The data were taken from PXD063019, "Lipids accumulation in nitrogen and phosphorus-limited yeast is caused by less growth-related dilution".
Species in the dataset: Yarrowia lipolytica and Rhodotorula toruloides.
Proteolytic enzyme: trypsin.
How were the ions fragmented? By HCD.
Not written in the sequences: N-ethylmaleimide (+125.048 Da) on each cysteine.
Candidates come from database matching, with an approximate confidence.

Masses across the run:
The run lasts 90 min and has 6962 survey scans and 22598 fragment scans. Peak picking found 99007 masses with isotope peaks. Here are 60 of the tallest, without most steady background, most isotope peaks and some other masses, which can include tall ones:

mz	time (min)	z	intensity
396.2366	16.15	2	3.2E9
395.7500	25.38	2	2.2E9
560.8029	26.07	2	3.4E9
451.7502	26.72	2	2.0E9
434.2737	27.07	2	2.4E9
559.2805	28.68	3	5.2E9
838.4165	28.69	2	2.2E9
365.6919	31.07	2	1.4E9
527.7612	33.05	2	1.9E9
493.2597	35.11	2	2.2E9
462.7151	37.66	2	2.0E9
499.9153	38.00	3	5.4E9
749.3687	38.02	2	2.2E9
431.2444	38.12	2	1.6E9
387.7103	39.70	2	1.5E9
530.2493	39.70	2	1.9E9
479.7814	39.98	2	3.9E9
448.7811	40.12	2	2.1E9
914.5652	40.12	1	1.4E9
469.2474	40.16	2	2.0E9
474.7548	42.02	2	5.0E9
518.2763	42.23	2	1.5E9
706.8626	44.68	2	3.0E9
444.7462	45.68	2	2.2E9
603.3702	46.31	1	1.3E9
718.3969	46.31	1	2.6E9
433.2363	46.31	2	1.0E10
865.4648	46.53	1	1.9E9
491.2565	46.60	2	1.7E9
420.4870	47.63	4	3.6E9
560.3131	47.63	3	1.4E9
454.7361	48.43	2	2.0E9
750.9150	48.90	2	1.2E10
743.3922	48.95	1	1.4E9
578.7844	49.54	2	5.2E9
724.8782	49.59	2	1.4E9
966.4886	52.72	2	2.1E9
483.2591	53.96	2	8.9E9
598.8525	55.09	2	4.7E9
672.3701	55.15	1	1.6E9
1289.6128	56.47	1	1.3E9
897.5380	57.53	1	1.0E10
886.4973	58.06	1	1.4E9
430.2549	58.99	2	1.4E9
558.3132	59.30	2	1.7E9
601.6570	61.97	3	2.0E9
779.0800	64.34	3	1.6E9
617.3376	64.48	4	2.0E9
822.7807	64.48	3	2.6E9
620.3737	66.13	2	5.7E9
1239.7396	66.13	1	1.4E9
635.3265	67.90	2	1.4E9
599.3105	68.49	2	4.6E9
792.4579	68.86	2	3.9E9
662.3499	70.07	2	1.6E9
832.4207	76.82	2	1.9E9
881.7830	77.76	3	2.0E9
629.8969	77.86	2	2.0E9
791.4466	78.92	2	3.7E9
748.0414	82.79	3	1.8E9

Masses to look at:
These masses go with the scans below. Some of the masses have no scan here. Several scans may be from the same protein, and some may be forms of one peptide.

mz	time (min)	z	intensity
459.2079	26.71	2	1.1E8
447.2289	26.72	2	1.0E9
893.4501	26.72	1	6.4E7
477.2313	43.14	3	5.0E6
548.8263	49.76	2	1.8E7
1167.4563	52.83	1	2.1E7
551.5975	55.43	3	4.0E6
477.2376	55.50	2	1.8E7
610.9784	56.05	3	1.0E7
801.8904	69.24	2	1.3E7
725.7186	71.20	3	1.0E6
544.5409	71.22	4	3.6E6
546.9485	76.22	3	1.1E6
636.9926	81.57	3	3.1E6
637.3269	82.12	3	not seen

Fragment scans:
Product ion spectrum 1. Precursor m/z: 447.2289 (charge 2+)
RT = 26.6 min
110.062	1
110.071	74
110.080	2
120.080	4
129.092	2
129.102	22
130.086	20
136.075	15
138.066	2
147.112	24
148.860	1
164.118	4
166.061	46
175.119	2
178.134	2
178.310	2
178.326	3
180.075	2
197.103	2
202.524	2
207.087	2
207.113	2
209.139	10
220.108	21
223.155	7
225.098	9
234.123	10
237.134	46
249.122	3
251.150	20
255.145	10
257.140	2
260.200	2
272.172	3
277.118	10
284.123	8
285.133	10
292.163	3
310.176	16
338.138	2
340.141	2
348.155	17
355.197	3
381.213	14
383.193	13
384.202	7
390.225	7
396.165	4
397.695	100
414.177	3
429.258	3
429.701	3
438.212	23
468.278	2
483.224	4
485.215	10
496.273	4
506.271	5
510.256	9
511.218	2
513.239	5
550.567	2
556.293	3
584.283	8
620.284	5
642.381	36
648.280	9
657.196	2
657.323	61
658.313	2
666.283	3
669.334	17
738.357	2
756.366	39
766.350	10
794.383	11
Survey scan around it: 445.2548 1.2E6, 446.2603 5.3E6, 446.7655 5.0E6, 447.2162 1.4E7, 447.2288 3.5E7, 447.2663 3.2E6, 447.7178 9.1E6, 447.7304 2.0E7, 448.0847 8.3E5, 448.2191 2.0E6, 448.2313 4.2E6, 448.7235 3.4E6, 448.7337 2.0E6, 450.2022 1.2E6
Annotation:
| m/z | ion |
|---|---|
| 397.70 | y6^2 |
| 110.07 | imm(H) |
| 657.32 | y5 |
| 237.13 | b2 |
| 147.11 | y1 |
| 129.10 | y1-H2O |
| 130.09 | y1-NH3 |
| 348.16 | int FEA |
| 310.18 | y2 |
| 136.08 | imm(Y) |
| 381.21 | y3 |
| 794.38 | y6 |
| 485.22 | int HFEA |
| 209.14 | a2 |
| 277.12 | int FE |
| 285.13 | int HF |
| 510.26 | y4 |
| 584.28 | b5 |
| 384.20 | b3 |
| 513.24 | b4 |
| 120.08 | imm(F) |
| 396.17 | int HFE-H2O |
| 249.12 | int FE-CO |
| 414.18 | int HFE |
| 292.16 | y2-H2O |
| 511.22 | int FEAY |
| 257.14 | int HF-CO |
Ranked matches: {"VHFEAYK": 0.99}

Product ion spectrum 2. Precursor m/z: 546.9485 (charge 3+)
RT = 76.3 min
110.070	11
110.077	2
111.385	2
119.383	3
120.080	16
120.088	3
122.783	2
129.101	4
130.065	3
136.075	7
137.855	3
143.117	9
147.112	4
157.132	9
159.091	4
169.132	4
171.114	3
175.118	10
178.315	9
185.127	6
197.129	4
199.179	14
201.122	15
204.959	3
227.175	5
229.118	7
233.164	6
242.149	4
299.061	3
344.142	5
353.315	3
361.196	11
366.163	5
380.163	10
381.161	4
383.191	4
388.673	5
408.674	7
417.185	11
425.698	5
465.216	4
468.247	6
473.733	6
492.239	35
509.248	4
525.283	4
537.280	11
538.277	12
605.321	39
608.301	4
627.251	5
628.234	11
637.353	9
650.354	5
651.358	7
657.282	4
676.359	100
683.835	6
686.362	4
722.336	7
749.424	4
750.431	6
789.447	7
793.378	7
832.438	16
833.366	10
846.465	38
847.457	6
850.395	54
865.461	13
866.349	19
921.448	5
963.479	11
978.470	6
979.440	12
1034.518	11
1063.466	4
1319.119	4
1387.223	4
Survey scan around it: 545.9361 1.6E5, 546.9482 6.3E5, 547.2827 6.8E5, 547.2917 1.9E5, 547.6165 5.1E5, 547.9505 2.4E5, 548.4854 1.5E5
Annotation:
| m/z | ion |
|---|---|
| 676.36 | y5 |
| 850.40 | b8 |
| 605.32 | y4 |
| 846.47 | y7 |
| 492.24 | y3 |
| 417.19 | b8-NH3^2 |
| 110.07 | imm(H) |
| 361.20 | y2 |
| 963.48 | b9 |
| 1034.52 | b10 |
| 833.37 | b8-NH3 |
| 175.12 | y1 |
| 157.13 | int IA-CO |
| 143.12 | int GI-CO |
| 722.34 | b6 |
| 793.38 | b7 |
| 789.45 | y6 |
| 185.13 | int IA |
| 473.73 | b9-NH3^2 |
| 388.67 | b7-NH3^2 |
| 425.70 | b8^2 |
| 242.15 | int AGI |
| 381.16 | b3 |
| 608.30 | b5 |
| 509.25 | b10-NH3^2 |
| 159.09 | imm(W) |
| 171.11 | int GI |
Ranked matches: {"GWHLNNAGIALMWR": 0.99}

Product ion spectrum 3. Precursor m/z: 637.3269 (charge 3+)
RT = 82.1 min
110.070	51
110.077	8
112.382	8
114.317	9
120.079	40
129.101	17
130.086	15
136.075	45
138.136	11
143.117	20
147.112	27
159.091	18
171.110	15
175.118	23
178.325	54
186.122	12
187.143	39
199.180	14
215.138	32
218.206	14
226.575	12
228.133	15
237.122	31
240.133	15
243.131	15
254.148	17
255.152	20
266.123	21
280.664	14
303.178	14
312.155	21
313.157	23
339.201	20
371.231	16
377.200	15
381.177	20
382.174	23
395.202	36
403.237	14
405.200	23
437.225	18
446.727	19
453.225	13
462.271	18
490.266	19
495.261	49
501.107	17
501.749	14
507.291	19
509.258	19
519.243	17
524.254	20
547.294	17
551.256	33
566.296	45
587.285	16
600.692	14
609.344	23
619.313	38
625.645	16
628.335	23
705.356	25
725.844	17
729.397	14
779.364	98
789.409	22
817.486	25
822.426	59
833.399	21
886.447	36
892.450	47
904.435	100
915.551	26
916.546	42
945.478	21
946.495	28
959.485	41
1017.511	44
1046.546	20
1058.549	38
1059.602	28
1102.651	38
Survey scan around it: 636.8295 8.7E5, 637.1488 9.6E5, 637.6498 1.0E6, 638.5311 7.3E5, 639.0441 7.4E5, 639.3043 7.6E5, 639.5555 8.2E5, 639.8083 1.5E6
Annotation:
| m/z | ion |
|---|---|
| 904.44 | y7 |
| 779.36 | b7 |
| 822.43 | y14^2 |
| 110.07 | imm(H) |
| 892.45 | b8 |
| 1017.51 | y8 |
| 395.20 | y6^2 |
| 886.45 | y15^2 |
| 551.26 | b5 |
| 147.11 | y1 |
| 789.41 | y6 |
| 266.12 | b2 |
| 381.18 | b7-H2O^2 |
| 446.73 | b8^2 |
| 509.26 | y8^2 |
| 129.10 | y1-H2O |
| 130.09 | y1-NH3 |
| 729.40 | y12^2 |
Ranked matches: {"HQADVLDILDEIDREK with an M+1 precursor": 0.99}

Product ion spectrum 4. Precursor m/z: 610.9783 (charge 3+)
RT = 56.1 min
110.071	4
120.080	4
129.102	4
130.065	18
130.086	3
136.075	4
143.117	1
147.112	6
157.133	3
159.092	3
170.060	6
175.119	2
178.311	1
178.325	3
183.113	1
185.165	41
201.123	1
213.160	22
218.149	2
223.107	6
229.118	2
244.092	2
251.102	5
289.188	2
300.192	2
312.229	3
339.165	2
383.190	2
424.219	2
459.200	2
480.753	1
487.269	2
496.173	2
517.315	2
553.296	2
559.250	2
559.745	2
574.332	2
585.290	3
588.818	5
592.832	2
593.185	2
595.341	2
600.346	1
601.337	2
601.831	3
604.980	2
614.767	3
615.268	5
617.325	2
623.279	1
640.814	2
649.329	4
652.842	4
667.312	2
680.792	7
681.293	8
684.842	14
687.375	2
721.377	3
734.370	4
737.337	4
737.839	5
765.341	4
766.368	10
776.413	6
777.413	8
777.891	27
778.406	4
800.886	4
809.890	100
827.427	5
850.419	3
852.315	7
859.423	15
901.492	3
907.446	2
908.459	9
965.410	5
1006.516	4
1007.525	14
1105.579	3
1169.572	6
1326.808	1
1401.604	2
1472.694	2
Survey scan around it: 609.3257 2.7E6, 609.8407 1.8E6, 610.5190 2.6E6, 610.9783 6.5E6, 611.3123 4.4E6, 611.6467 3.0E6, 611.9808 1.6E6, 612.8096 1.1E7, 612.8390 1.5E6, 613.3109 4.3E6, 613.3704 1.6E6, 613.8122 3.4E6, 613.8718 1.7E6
Annotation:
| m/z | ion |
|---|---|
| 809.89 | y14^2 |
| 185.17 | a2 |
| 777.89 | y14-CH4SO^2 |
| 213.16 | b2 |
| 859.42 | y15^2 |
| 684.84 | y12^2 |
| 766.37 | y13^2 |
| 223.11 | int SY-CO |
| 1169.57 | y10 |
| 147.11 | y1 |
| 827.43 | y15-CH4SO^2 |
| 251.10 | int SY |
| 129.10 | y1-H2O |
| 136.08 | imm(Y) |
| 120.08 | imm(F) |
| 800.89 | y14-H2O^2 |
| 652.84 | y12-CH4SO^2 |
| 734.37 | y13-CH4SO^2 |
| 649.33 | y11^2 |
| 1105.58 | y10-CH4SO |
| 721.38 | y6 |
| 585.29 | y10^2 |
| 901.49 | y8-CH4SO |
| 130.09 | y1-NH3 |
| 850.42 | y15-H2O^2 |
| 604.98 | parent-H2O^3 |
| 289.19 | y3 |
| 218.15 | y2 |
| 553.30 | y10-CH4SO^2 |
| 617.33 | y11-CH4SO^2 |
| 300.19 | b3 |
| 640.81 | y11-NH3^2 |
| 574.33 | y5 |
| 201.12 | y2-NH3 |
Ranked matches: {"IVSYAQGFMLM[Oxidation]REAAK": 0.75, "IVSYAQGFM[Oxidation]LMREAAK": 0.25}

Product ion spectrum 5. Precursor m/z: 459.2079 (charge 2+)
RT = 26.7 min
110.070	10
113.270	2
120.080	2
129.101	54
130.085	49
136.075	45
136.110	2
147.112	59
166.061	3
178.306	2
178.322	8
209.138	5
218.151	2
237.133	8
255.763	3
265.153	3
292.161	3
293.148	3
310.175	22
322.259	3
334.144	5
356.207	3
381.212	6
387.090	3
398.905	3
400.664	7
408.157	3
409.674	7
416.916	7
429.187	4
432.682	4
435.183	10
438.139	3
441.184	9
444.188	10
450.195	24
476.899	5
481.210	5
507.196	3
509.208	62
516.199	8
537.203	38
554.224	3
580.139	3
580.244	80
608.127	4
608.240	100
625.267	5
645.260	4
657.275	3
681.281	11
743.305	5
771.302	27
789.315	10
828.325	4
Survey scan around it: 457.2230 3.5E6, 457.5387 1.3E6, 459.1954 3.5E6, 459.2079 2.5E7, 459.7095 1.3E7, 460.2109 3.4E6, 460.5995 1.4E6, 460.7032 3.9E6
Relative to scan 1, the neutral mass is about 23.96 Da heavier. Recurring here: that scan's b2, y1, y2 and y3. Shifted by that mass, divided by the ion's charge: scan 1's b4 to 537.20, b5 to 608.24, y5 to 681.28, y6^2 to 409.67.
Annotation:
| m/z | ion |
|---|---|
| 608.24 | b5 |
| 580.24 | a5 |
| 509.21 | a4 |
| 147.11 | y1 |
| 129.10 | y1-H2O |
| 130.09 | y1-NH3 |
| 136.08 | imm(Y) |
| 537.20 | b4 |
| 771.30 | b6 |
| 310.18 | y2 |
| 681.28 | y5 |
| 110.07 | imm(H) |
| 237.13 | b2 |
| 516.20 | y4-H2O |
| 409.67 | y6^2 |
| 400.66 | y6-H2O^2 |
| 381.21 | y3 |
| 743.31 | a6 |
| 209.14 | a2 |
| 293.15 | y2-NH3 |
| 356.21 | a3 |
| 120.08 | imm(F) |
Ranked matches: {"VHFEAYK and an aluminium ion in place of three protons (+23.958 Da), position not fixed by the fragments": 0.90}

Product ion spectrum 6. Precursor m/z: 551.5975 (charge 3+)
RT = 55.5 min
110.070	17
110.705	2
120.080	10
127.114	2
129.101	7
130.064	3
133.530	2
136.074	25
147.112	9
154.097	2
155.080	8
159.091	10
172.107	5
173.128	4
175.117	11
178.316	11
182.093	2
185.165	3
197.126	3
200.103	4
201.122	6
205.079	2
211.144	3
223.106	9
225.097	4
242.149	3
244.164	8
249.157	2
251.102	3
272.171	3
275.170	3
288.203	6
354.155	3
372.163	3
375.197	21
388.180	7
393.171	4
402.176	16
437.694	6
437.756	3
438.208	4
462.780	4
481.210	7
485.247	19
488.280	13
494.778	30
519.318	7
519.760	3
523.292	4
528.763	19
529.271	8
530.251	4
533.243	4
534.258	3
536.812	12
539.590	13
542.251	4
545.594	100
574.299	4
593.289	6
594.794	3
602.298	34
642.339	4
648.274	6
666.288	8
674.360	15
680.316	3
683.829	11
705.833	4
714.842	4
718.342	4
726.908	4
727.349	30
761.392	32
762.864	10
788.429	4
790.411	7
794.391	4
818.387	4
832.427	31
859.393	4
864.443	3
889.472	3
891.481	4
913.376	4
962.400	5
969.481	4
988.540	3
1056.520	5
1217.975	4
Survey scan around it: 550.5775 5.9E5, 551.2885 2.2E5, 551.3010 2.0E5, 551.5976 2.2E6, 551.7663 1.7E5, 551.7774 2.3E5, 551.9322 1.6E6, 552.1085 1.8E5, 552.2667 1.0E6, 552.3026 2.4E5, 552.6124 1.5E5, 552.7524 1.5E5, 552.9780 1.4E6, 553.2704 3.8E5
Annotation:
| m/z | ion |
|---|---|
| 545.59 | parent-H2O^3 |
| 602.30 | y10^2 |
| 761.39 | y6 |
| 832.43 | y7 |
| 727.35 | y12^2 |
| 136.07 | imm(Y) |
| 375.20 | y3 |
| 485.25 | y8^2 |
| 528.76 | y9^2 |
| 110.07 | imm(H) |
| 402.18 | b7-H2O^2 |
| 674.36 | y5 |
| 488.28 | y4 |
| 175.12 | y1 |
| 683.83 | y11^2 |
| 762.86 | y13^2 |
| 159.09 | imm(W) |
| 120.08 | imm(F) |
| 223.11 | int SY-CO |
| 666.29 | b6-H2O |
| 481.21 | b9-H2O^2 |
| 593.29 | y10-H2O^2 |
| 437.69 | b8-H2O^2 |
| 1056.52 | y9 |
| 172.11 | a2 |
| 962.40 | b9-NH3 |
| 969.48 | y8 |
| 225.10 | int SH |
| 200.10 | b2 |
| 718.34 | y12-H2O^2 |
| 372.16 | int FSH |
| 519.76 | y9-H2O^2 |
| 251.10 | int SY |
| 354.16 | int FSH-H2O |
| 182.09 | b2-H2O |
Ranked matches: {"QASYFSHASWLAER": 0.99}

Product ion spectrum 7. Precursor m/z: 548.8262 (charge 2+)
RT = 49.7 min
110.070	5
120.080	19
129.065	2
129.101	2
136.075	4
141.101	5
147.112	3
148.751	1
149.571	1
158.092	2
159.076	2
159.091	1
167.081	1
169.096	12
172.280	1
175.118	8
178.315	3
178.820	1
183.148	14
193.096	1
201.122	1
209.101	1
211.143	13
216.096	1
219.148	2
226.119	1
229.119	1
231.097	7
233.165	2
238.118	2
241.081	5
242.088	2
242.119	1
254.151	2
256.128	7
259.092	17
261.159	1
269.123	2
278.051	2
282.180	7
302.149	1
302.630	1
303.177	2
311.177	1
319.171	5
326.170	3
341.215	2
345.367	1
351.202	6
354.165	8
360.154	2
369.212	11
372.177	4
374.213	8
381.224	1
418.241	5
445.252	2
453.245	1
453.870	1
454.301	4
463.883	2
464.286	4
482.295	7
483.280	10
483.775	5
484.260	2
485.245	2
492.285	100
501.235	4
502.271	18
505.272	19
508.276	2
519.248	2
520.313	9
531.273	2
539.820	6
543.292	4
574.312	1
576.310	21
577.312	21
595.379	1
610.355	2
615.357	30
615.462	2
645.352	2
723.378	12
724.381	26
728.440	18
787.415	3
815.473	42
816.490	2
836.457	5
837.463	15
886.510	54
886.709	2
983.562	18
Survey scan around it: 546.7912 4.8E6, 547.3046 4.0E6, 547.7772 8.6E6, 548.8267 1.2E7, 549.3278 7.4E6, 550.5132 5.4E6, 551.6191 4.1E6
Annotation:
| m/z | ion |
|---|---|
| 492.29 | y9^2 |
| 886.51 | y8 |
| 815.47 | y7 |
| 615.36 | y5 |
| 983.56 | y9 |
| 728.44 | y6 |
| 502.27 | y4 |
| 183.15 | a2 |
| 211.14 | b2 |
| 169.10 | int PA |
| 369.21 | b4 |
| 483.28 | y9-H2O^2 |
| 374.21 | y3 |
| 175.12 | y1 |
| 282.18 | b3 |
| 482.30 | b5 |
| 256.13 | int PAS |
| 351.20 | b4-H2O |
| 539.82 | parent-H2O^2 |
| 141.10 | int PA-CO |
| 483.78 | y9-NH3^2 |
| 454.30 | a5 |
| 464.29 | b5-H2O |
| 303.18 | y2 |
| 341.22 | a4 |
| 485.25 | y4-NH3 |
| 484.26 | y4-H2O |
| 238.12 | int PAS-H2O |
| 159.08 | int AS |
| 610.36 | int PASLLQ |
| 158.09 | y1-NH3 |
| 595.38 | b6 |
| 201.12 | int SL |
Ranked matches: {"LPASLLQAQR": 0.99}
Another precursor seems to contribute: EELFASVSGR/2 at m/z 547.78, with b2 259.09, y3 319.17, b3 372.18, y4 418.24, y5 505.27, y6 576.31, y7 723.38, y8 836.46

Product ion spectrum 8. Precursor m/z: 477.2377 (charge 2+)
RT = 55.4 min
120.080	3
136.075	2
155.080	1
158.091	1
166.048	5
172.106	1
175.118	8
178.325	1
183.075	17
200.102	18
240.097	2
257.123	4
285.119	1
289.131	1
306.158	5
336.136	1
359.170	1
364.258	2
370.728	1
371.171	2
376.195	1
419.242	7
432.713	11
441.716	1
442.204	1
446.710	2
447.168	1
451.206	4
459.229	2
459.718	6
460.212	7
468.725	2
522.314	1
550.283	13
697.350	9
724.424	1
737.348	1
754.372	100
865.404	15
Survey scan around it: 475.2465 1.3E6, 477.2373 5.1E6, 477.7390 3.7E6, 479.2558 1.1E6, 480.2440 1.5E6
Annotation:
| m/z | ion |
|---|---|
| 754.37 | y6 |
| 200.10 | b2 |
| 183.08 | b2-NH3 |
| 865.40 | y7-NH3 |
| 550.28 | y4 |
| 697.35 | y5 |
| 175.12 | y1 |
| 419.24 | y3 |
| 306.16 | y2 |
| 257.12 | b3 |
| 120.08 | imm(F) |
| 240.10 | b3-NH3 |
| 468.73 | parent-NH3^2 |
| 172.11 | a2 |
| 336.14 | int GFM |
| 289.13 | y2-NH3 |
| 441.72 | y7^2 |
| 158.09 | y1-NH3 |
| 737.35 | y6-NH3 |
Ranked matches: {"AQGFMLMR": 0.99}

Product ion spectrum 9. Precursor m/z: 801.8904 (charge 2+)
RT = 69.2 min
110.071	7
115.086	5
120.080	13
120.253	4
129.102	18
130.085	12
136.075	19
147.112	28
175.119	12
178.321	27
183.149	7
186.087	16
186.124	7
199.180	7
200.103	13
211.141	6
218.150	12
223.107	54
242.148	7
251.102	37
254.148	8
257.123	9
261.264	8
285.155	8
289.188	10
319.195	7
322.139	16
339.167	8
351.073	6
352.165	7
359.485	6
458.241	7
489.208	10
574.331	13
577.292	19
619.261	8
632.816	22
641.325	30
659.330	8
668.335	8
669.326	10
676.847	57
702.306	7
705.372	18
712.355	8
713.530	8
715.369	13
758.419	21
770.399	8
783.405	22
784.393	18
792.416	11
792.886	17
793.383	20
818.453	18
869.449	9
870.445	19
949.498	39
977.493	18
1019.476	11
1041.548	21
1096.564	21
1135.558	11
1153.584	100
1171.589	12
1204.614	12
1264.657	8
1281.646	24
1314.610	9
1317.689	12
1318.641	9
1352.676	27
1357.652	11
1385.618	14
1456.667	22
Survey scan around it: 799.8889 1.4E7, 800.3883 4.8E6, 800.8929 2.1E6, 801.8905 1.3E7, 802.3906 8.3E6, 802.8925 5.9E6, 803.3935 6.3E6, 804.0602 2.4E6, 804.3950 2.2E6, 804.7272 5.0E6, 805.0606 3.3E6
Annotation:
| m/z | ion |
|---|---|
| 1153.58 | y10 |
| 676.85 | y12^2 |
| 223.11 | a2 |
| 949.50 | y8 |
| 251.10 | b2 |
| 641.33 | y11^2 |
| 147.11 | y1 |
| 1352.68 | y12 |
| 1281.65 | y11 |
| 1456.67 | b13 |
| 632.82 | y11-NH3^2 |
| 1096.56 | y9 |
| 793.38 | parent-NH3^2 |
| 136.08 | imm(Y) |
| 577.29 | y10^2 |
| 705.37 | y6 |
| 818.45 | y7 |
| 129.10 | y1-H2O |
| 792.89 | parent-H2O^2 |
| 322.14 | b3 |
| 186.09 | int QG |
| 1385.62 | b12 |
| 120.08 | imm(F) |
| 200.10 | int AQ |
| 574.33 | y5 |
| 130.09 | y1-NH3 |
| 218.15 | y2 |
| 1135.56 | y10-H2O |
| 289.19 | y3 |
| 489.21 | b5-H2O |
| 1314.61 | b11 |
| 257.12 | int AQG |
| 668.34 | y12-NH3^2 |
Ranked matches: {"SYAQGFMLMREAAK": 0.99}

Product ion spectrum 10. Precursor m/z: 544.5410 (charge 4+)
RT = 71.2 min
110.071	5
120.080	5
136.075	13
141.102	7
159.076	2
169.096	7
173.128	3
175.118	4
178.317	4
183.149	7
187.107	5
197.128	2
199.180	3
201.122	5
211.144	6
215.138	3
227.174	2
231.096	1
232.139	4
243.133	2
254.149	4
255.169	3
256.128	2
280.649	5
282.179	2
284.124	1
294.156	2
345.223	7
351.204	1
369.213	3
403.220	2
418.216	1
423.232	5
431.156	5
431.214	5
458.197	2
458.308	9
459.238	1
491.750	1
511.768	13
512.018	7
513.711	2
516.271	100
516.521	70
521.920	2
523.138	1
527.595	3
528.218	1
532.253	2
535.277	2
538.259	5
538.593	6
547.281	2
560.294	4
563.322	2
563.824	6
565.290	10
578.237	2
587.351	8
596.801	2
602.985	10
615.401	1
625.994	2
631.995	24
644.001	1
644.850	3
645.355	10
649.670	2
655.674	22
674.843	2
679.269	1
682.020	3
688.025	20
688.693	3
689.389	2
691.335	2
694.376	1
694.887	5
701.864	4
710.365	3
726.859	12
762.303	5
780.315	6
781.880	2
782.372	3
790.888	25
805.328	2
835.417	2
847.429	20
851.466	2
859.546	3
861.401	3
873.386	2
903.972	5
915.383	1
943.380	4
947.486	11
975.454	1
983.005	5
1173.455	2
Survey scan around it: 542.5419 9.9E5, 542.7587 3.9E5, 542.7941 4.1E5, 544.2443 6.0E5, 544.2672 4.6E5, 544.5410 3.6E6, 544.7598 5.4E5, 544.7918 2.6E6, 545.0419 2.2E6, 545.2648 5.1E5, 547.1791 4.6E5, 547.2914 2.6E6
Compared with scan 7, this peptide measures about 1078.50 Da heavier. Shared peaks include that scan's b2, b3, b4 and y1.
Annotation:
| m/z | ion |
|---|---|
| 516.27 | y18^4 |
| 516.52 | y18^4 M+1 |
| 790.89 | y13^2 |
| 632.00 | y16^3 |
| 655.67 | y17^3 |
| 688.03 | y18^3 |
| 847.43 | y14^2 |
| 726.86 | y12^2 |
| 947.49 | y16^2 |
| 565.29 | y14^3 |
| 602.99 | y15^3 |
| 183.15 | a2 |
| 211.14 | b2 |
| 110.07 | imm(H) |
| 903.97 | y15^2 |
| 983.01 | y17^2 |
| 120.08 | imm(F) |
| 423.23 | y3 |
| 280.65 | y4^2 |
| 560.29 | y4 |
| 175.12 | y1 |
| 369.21 | b4 |
| 527.60 | y13^3 |
| 782.37 | y13-NH3^2 |
| 691.34 | y11^2 |
| 835.42 | y7 |
| 781.88 | y13-H2O^2 |
| 256.13 | int PAS |
| 282.18 | b3 |
| 491.75 | y8^2 |
| 351.20 | b4-H2O |
| 418.22 | y7^2 |
Ranked matches: {"LPASLLQAQRDFFGAHTFR": 0.99}

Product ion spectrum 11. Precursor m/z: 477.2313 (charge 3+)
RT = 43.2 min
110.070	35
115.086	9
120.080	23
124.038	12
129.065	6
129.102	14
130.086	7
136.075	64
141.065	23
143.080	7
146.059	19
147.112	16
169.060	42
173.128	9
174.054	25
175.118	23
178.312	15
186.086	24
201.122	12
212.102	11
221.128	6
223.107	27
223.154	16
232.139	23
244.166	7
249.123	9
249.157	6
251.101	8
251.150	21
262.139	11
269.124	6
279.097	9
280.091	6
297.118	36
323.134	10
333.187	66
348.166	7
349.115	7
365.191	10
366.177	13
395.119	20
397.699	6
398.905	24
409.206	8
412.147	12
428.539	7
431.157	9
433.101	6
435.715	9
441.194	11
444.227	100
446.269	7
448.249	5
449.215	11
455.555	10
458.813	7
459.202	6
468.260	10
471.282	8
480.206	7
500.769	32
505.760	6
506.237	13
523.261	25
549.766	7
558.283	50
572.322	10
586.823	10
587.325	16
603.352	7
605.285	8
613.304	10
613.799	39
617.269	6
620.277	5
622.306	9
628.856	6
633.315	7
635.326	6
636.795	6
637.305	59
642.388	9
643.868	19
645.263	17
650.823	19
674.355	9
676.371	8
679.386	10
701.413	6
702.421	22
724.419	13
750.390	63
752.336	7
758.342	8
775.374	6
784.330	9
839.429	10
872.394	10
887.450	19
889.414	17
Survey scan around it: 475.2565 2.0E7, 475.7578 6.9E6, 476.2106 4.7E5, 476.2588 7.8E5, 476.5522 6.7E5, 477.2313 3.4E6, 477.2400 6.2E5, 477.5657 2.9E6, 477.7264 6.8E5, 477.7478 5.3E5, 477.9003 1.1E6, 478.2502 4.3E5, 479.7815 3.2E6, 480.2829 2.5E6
Annotation:
| m/z | ion |
|---|---|
| 444.23 | y7^2 |
| 333.19 | y3 |
| 750.39 | y6 |
| 637.31 | y5 |
| 558.28 | y9^2 |
| 169.06 | b2-H2O |
| 613.80 | y10-NH3^2 |
| 297.12 | b3-H2O |
| 110.07 | imm(H) |
| 500.77 | y8^2 |
| 523.26 | y4 |
| 186.09 | int GQ |
| 232.14 | y2 |
| 175.12 | y1 |
| 251.15 | int IH |
| 887.45 | y7 |
| 650.82 | y11^2 |
| 889.41 | b8-H2O |
| 223.15 | int IH-CO |
| 366.18 | int DIH |
| 506.24 | y4-NH3 |
| 412.15 | b4-H2O |
| 613.30 | y10-H2O^2 |
| 365.19 | int HIN |
| 622.31 | y10^2 |
| 435.72 | y7-NH3^2 |
| 549.77 | y9-NH3^2 |
| 775.37 | b7-H2O |
| 620.28 | y5-NH3 |
Ranked matches: {"EGQDIHINW[Trp->Kynurenin]TGR": 0.90}

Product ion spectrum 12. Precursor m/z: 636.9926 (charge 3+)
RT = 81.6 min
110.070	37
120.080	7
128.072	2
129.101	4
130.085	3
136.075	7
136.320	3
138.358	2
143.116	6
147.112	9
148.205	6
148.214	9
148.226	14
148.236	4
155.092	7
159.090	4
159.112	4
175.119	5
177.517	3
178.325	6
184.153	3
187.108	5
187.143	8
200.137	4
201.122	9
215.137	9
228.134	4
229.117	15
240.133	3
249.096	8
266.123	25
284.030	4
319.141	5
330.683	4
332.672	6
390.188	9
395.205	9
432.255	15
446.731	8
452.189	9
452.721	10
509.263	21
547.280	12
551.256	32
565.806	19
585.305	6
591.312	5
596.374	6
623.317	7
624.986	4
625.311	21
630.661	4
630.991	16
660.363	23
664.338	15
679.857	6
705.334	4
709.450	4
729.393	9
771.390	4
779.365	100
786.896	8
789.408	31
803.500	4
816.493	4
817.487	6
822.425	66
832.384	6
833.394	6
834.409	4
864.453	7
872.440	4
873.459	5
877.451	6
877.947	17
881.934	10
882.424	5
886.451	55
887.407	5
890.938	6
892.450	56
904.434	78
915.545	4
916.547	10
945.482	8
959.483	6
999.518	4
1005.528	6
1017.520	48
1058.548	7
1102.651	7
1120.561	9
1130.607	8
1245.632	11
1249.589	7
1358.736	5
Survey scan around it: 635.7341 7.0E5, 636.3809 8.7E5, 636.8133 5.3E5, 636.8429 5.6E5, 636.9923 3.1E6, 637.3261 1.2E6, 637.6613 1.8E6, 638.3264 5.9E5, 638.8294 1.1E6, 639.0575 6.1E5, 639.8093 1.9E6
Annotation:
| m/z | ion |
|---|---|
| 779.37 | b7 |
| 904.43 | y7 |
| 822.43 | y14^2 |
| 892.45 | b8 |
| 886.45 | y15^2 |
| 1017.52 | y8 |
| 110.07 | imm(H) |
| 551.26 | b5 |
| 789.41 | y6 |
| 266.12 | b2 |
| 660.36 | y5 |
| 509.26 | y8^2 |
| 625.31 | b11^2 |
| 565.81 | y9^2 |
| 877.95 | y15-NH3^2 |
| 630.99 | parent-H2O^3 |
| 432.26 | y3 |
| 229.12 | int LD |
| 664.34 | b6 |
| 547.28 | y4 |
| 1245.63 | y10 |
| 452.72 | y7^2 |
| 881.93 | b15^2 |
| 390.19 | b7^2 |
| 395.21 | y6^2 |
| 452.19 | b4 |
| 147.11 | y1 |
| 1120.56 | b10 |
| 201.12 | int LD-CO |
| 729.39 | y12^2 |
| 1130.61 | y9 |
| 446.73 | b8^2 |
| 249.10 | b2-NH3 |
| 786.90 | y13^2 |
| 623.32 | y10^2 |
| 1249.59 | b11 |
| 864.45 | a8 |
| 332.67 | b6^2 |
| 1005.53 | b9 |
| 877.45 | y15-H2O^2 |
| 679.86 | y11^2 |
| 1358.74 | y11 |
| 887.41 | y7-NH3 |
| 129.10 | y1-H2O |
| 999.52 | y8-H2O |
| 771.39 | y6-H2O |
| 330.68 | y5^2 |
| 130.09 | y1-NH3 |
Ranked matches: {"HQADVLDILDEIDREK": 0.99}

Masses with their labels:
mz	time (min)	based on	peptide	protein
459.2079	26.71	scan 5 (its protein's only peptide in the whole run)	VHFEAYK with an aluminium ion in place of three protons (+23.958 Da) (unlocalised)	RHTO0S11e06964g1_1 (A0A061BG76) (rests on one peptide)
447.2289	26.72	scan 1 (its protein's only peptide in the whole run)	VHFEAYK	RHTO0S11e06964g1_1 (A0A061BG76) (rests on one peptide)
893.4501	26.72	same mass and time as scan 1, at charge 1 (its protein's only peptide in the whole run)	VHFEAYK	RHTO0S11e06964g1_1 (A0A061BG76) (rests on one peptide)
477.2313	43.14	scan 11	EGQDIHINW[Trp->Kynurenin]TGR	6-phosphogluconate dehydrogenase, decarboxylating (A0A2T0A6H7)
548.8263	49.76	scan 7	LPASLLQAQR	6-phosphogluconate dehydrogenase, decarboxylating (A0A2T0A6H7)
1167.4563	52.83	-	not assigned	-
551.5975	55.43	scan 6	QASYFSHASWLAER	RING-type domain-containing protein (A0A2T0A9Y5)
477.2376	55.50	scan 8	AQGFMLMR	6-phosphogluconate dehydrogenase, decarboxylating (A0A2T0A6H7)
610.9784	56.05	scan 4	IVSYAQGFMLM[Oxidation]REAAK (site uncertain)	6-phosphogluconate dehydrogenase, decarboxylating (A0A2T0A6H7)
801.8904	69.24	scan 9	SYAQGFMLMREAAK	6-phosphogluconate dehydrogenase, decarboxylating (A0A2T0A6H7)
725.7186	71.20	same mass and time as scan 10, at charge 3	LPASLLQAQRDFFGAHTFR	6-phosphogluconate dehydrogenase, decarboxylating (A0A2T0A6H7)
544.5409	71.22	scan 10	LPASLLQAQRDFFGAHTFR	6-phosphogluconate dehydrogenase, decarboxylating (A0A2T0A6H7)
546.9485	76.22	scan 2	GWHLNNAGIALMWR	6-phosphogluconate dehydrogenase, decarboxylating (A0A2T0A6H7)
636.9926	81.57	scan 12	HQADVLDILDEIDREK	RING-type domain-containing protein (A0A2T0A9Y5)
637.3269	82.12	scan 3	HQADVLDILDEIDREK with an M+1 precursor	RING-type domain-containing protein (A0A2T0A9Y5)

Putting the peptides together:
- Scans 2, 4, 7, 8, 9, 10 and 11: 7 peptides of 6-phosphogluconate dehydrogenase, decarboxylating (AAT19DRAFT_15167, A0A2T0A6H7). These scans cover residues 333-348, 351-364, 439-457 and 469-480 of its 491 residues.
- Scans 3, 6 and 12: 2 peptides of RING-type domain-containing protein (AAT19DRAFT_13845, A0A2T0A9Y5). These scans cover residues 644-657 and 1008-1023 of its 1210 residues.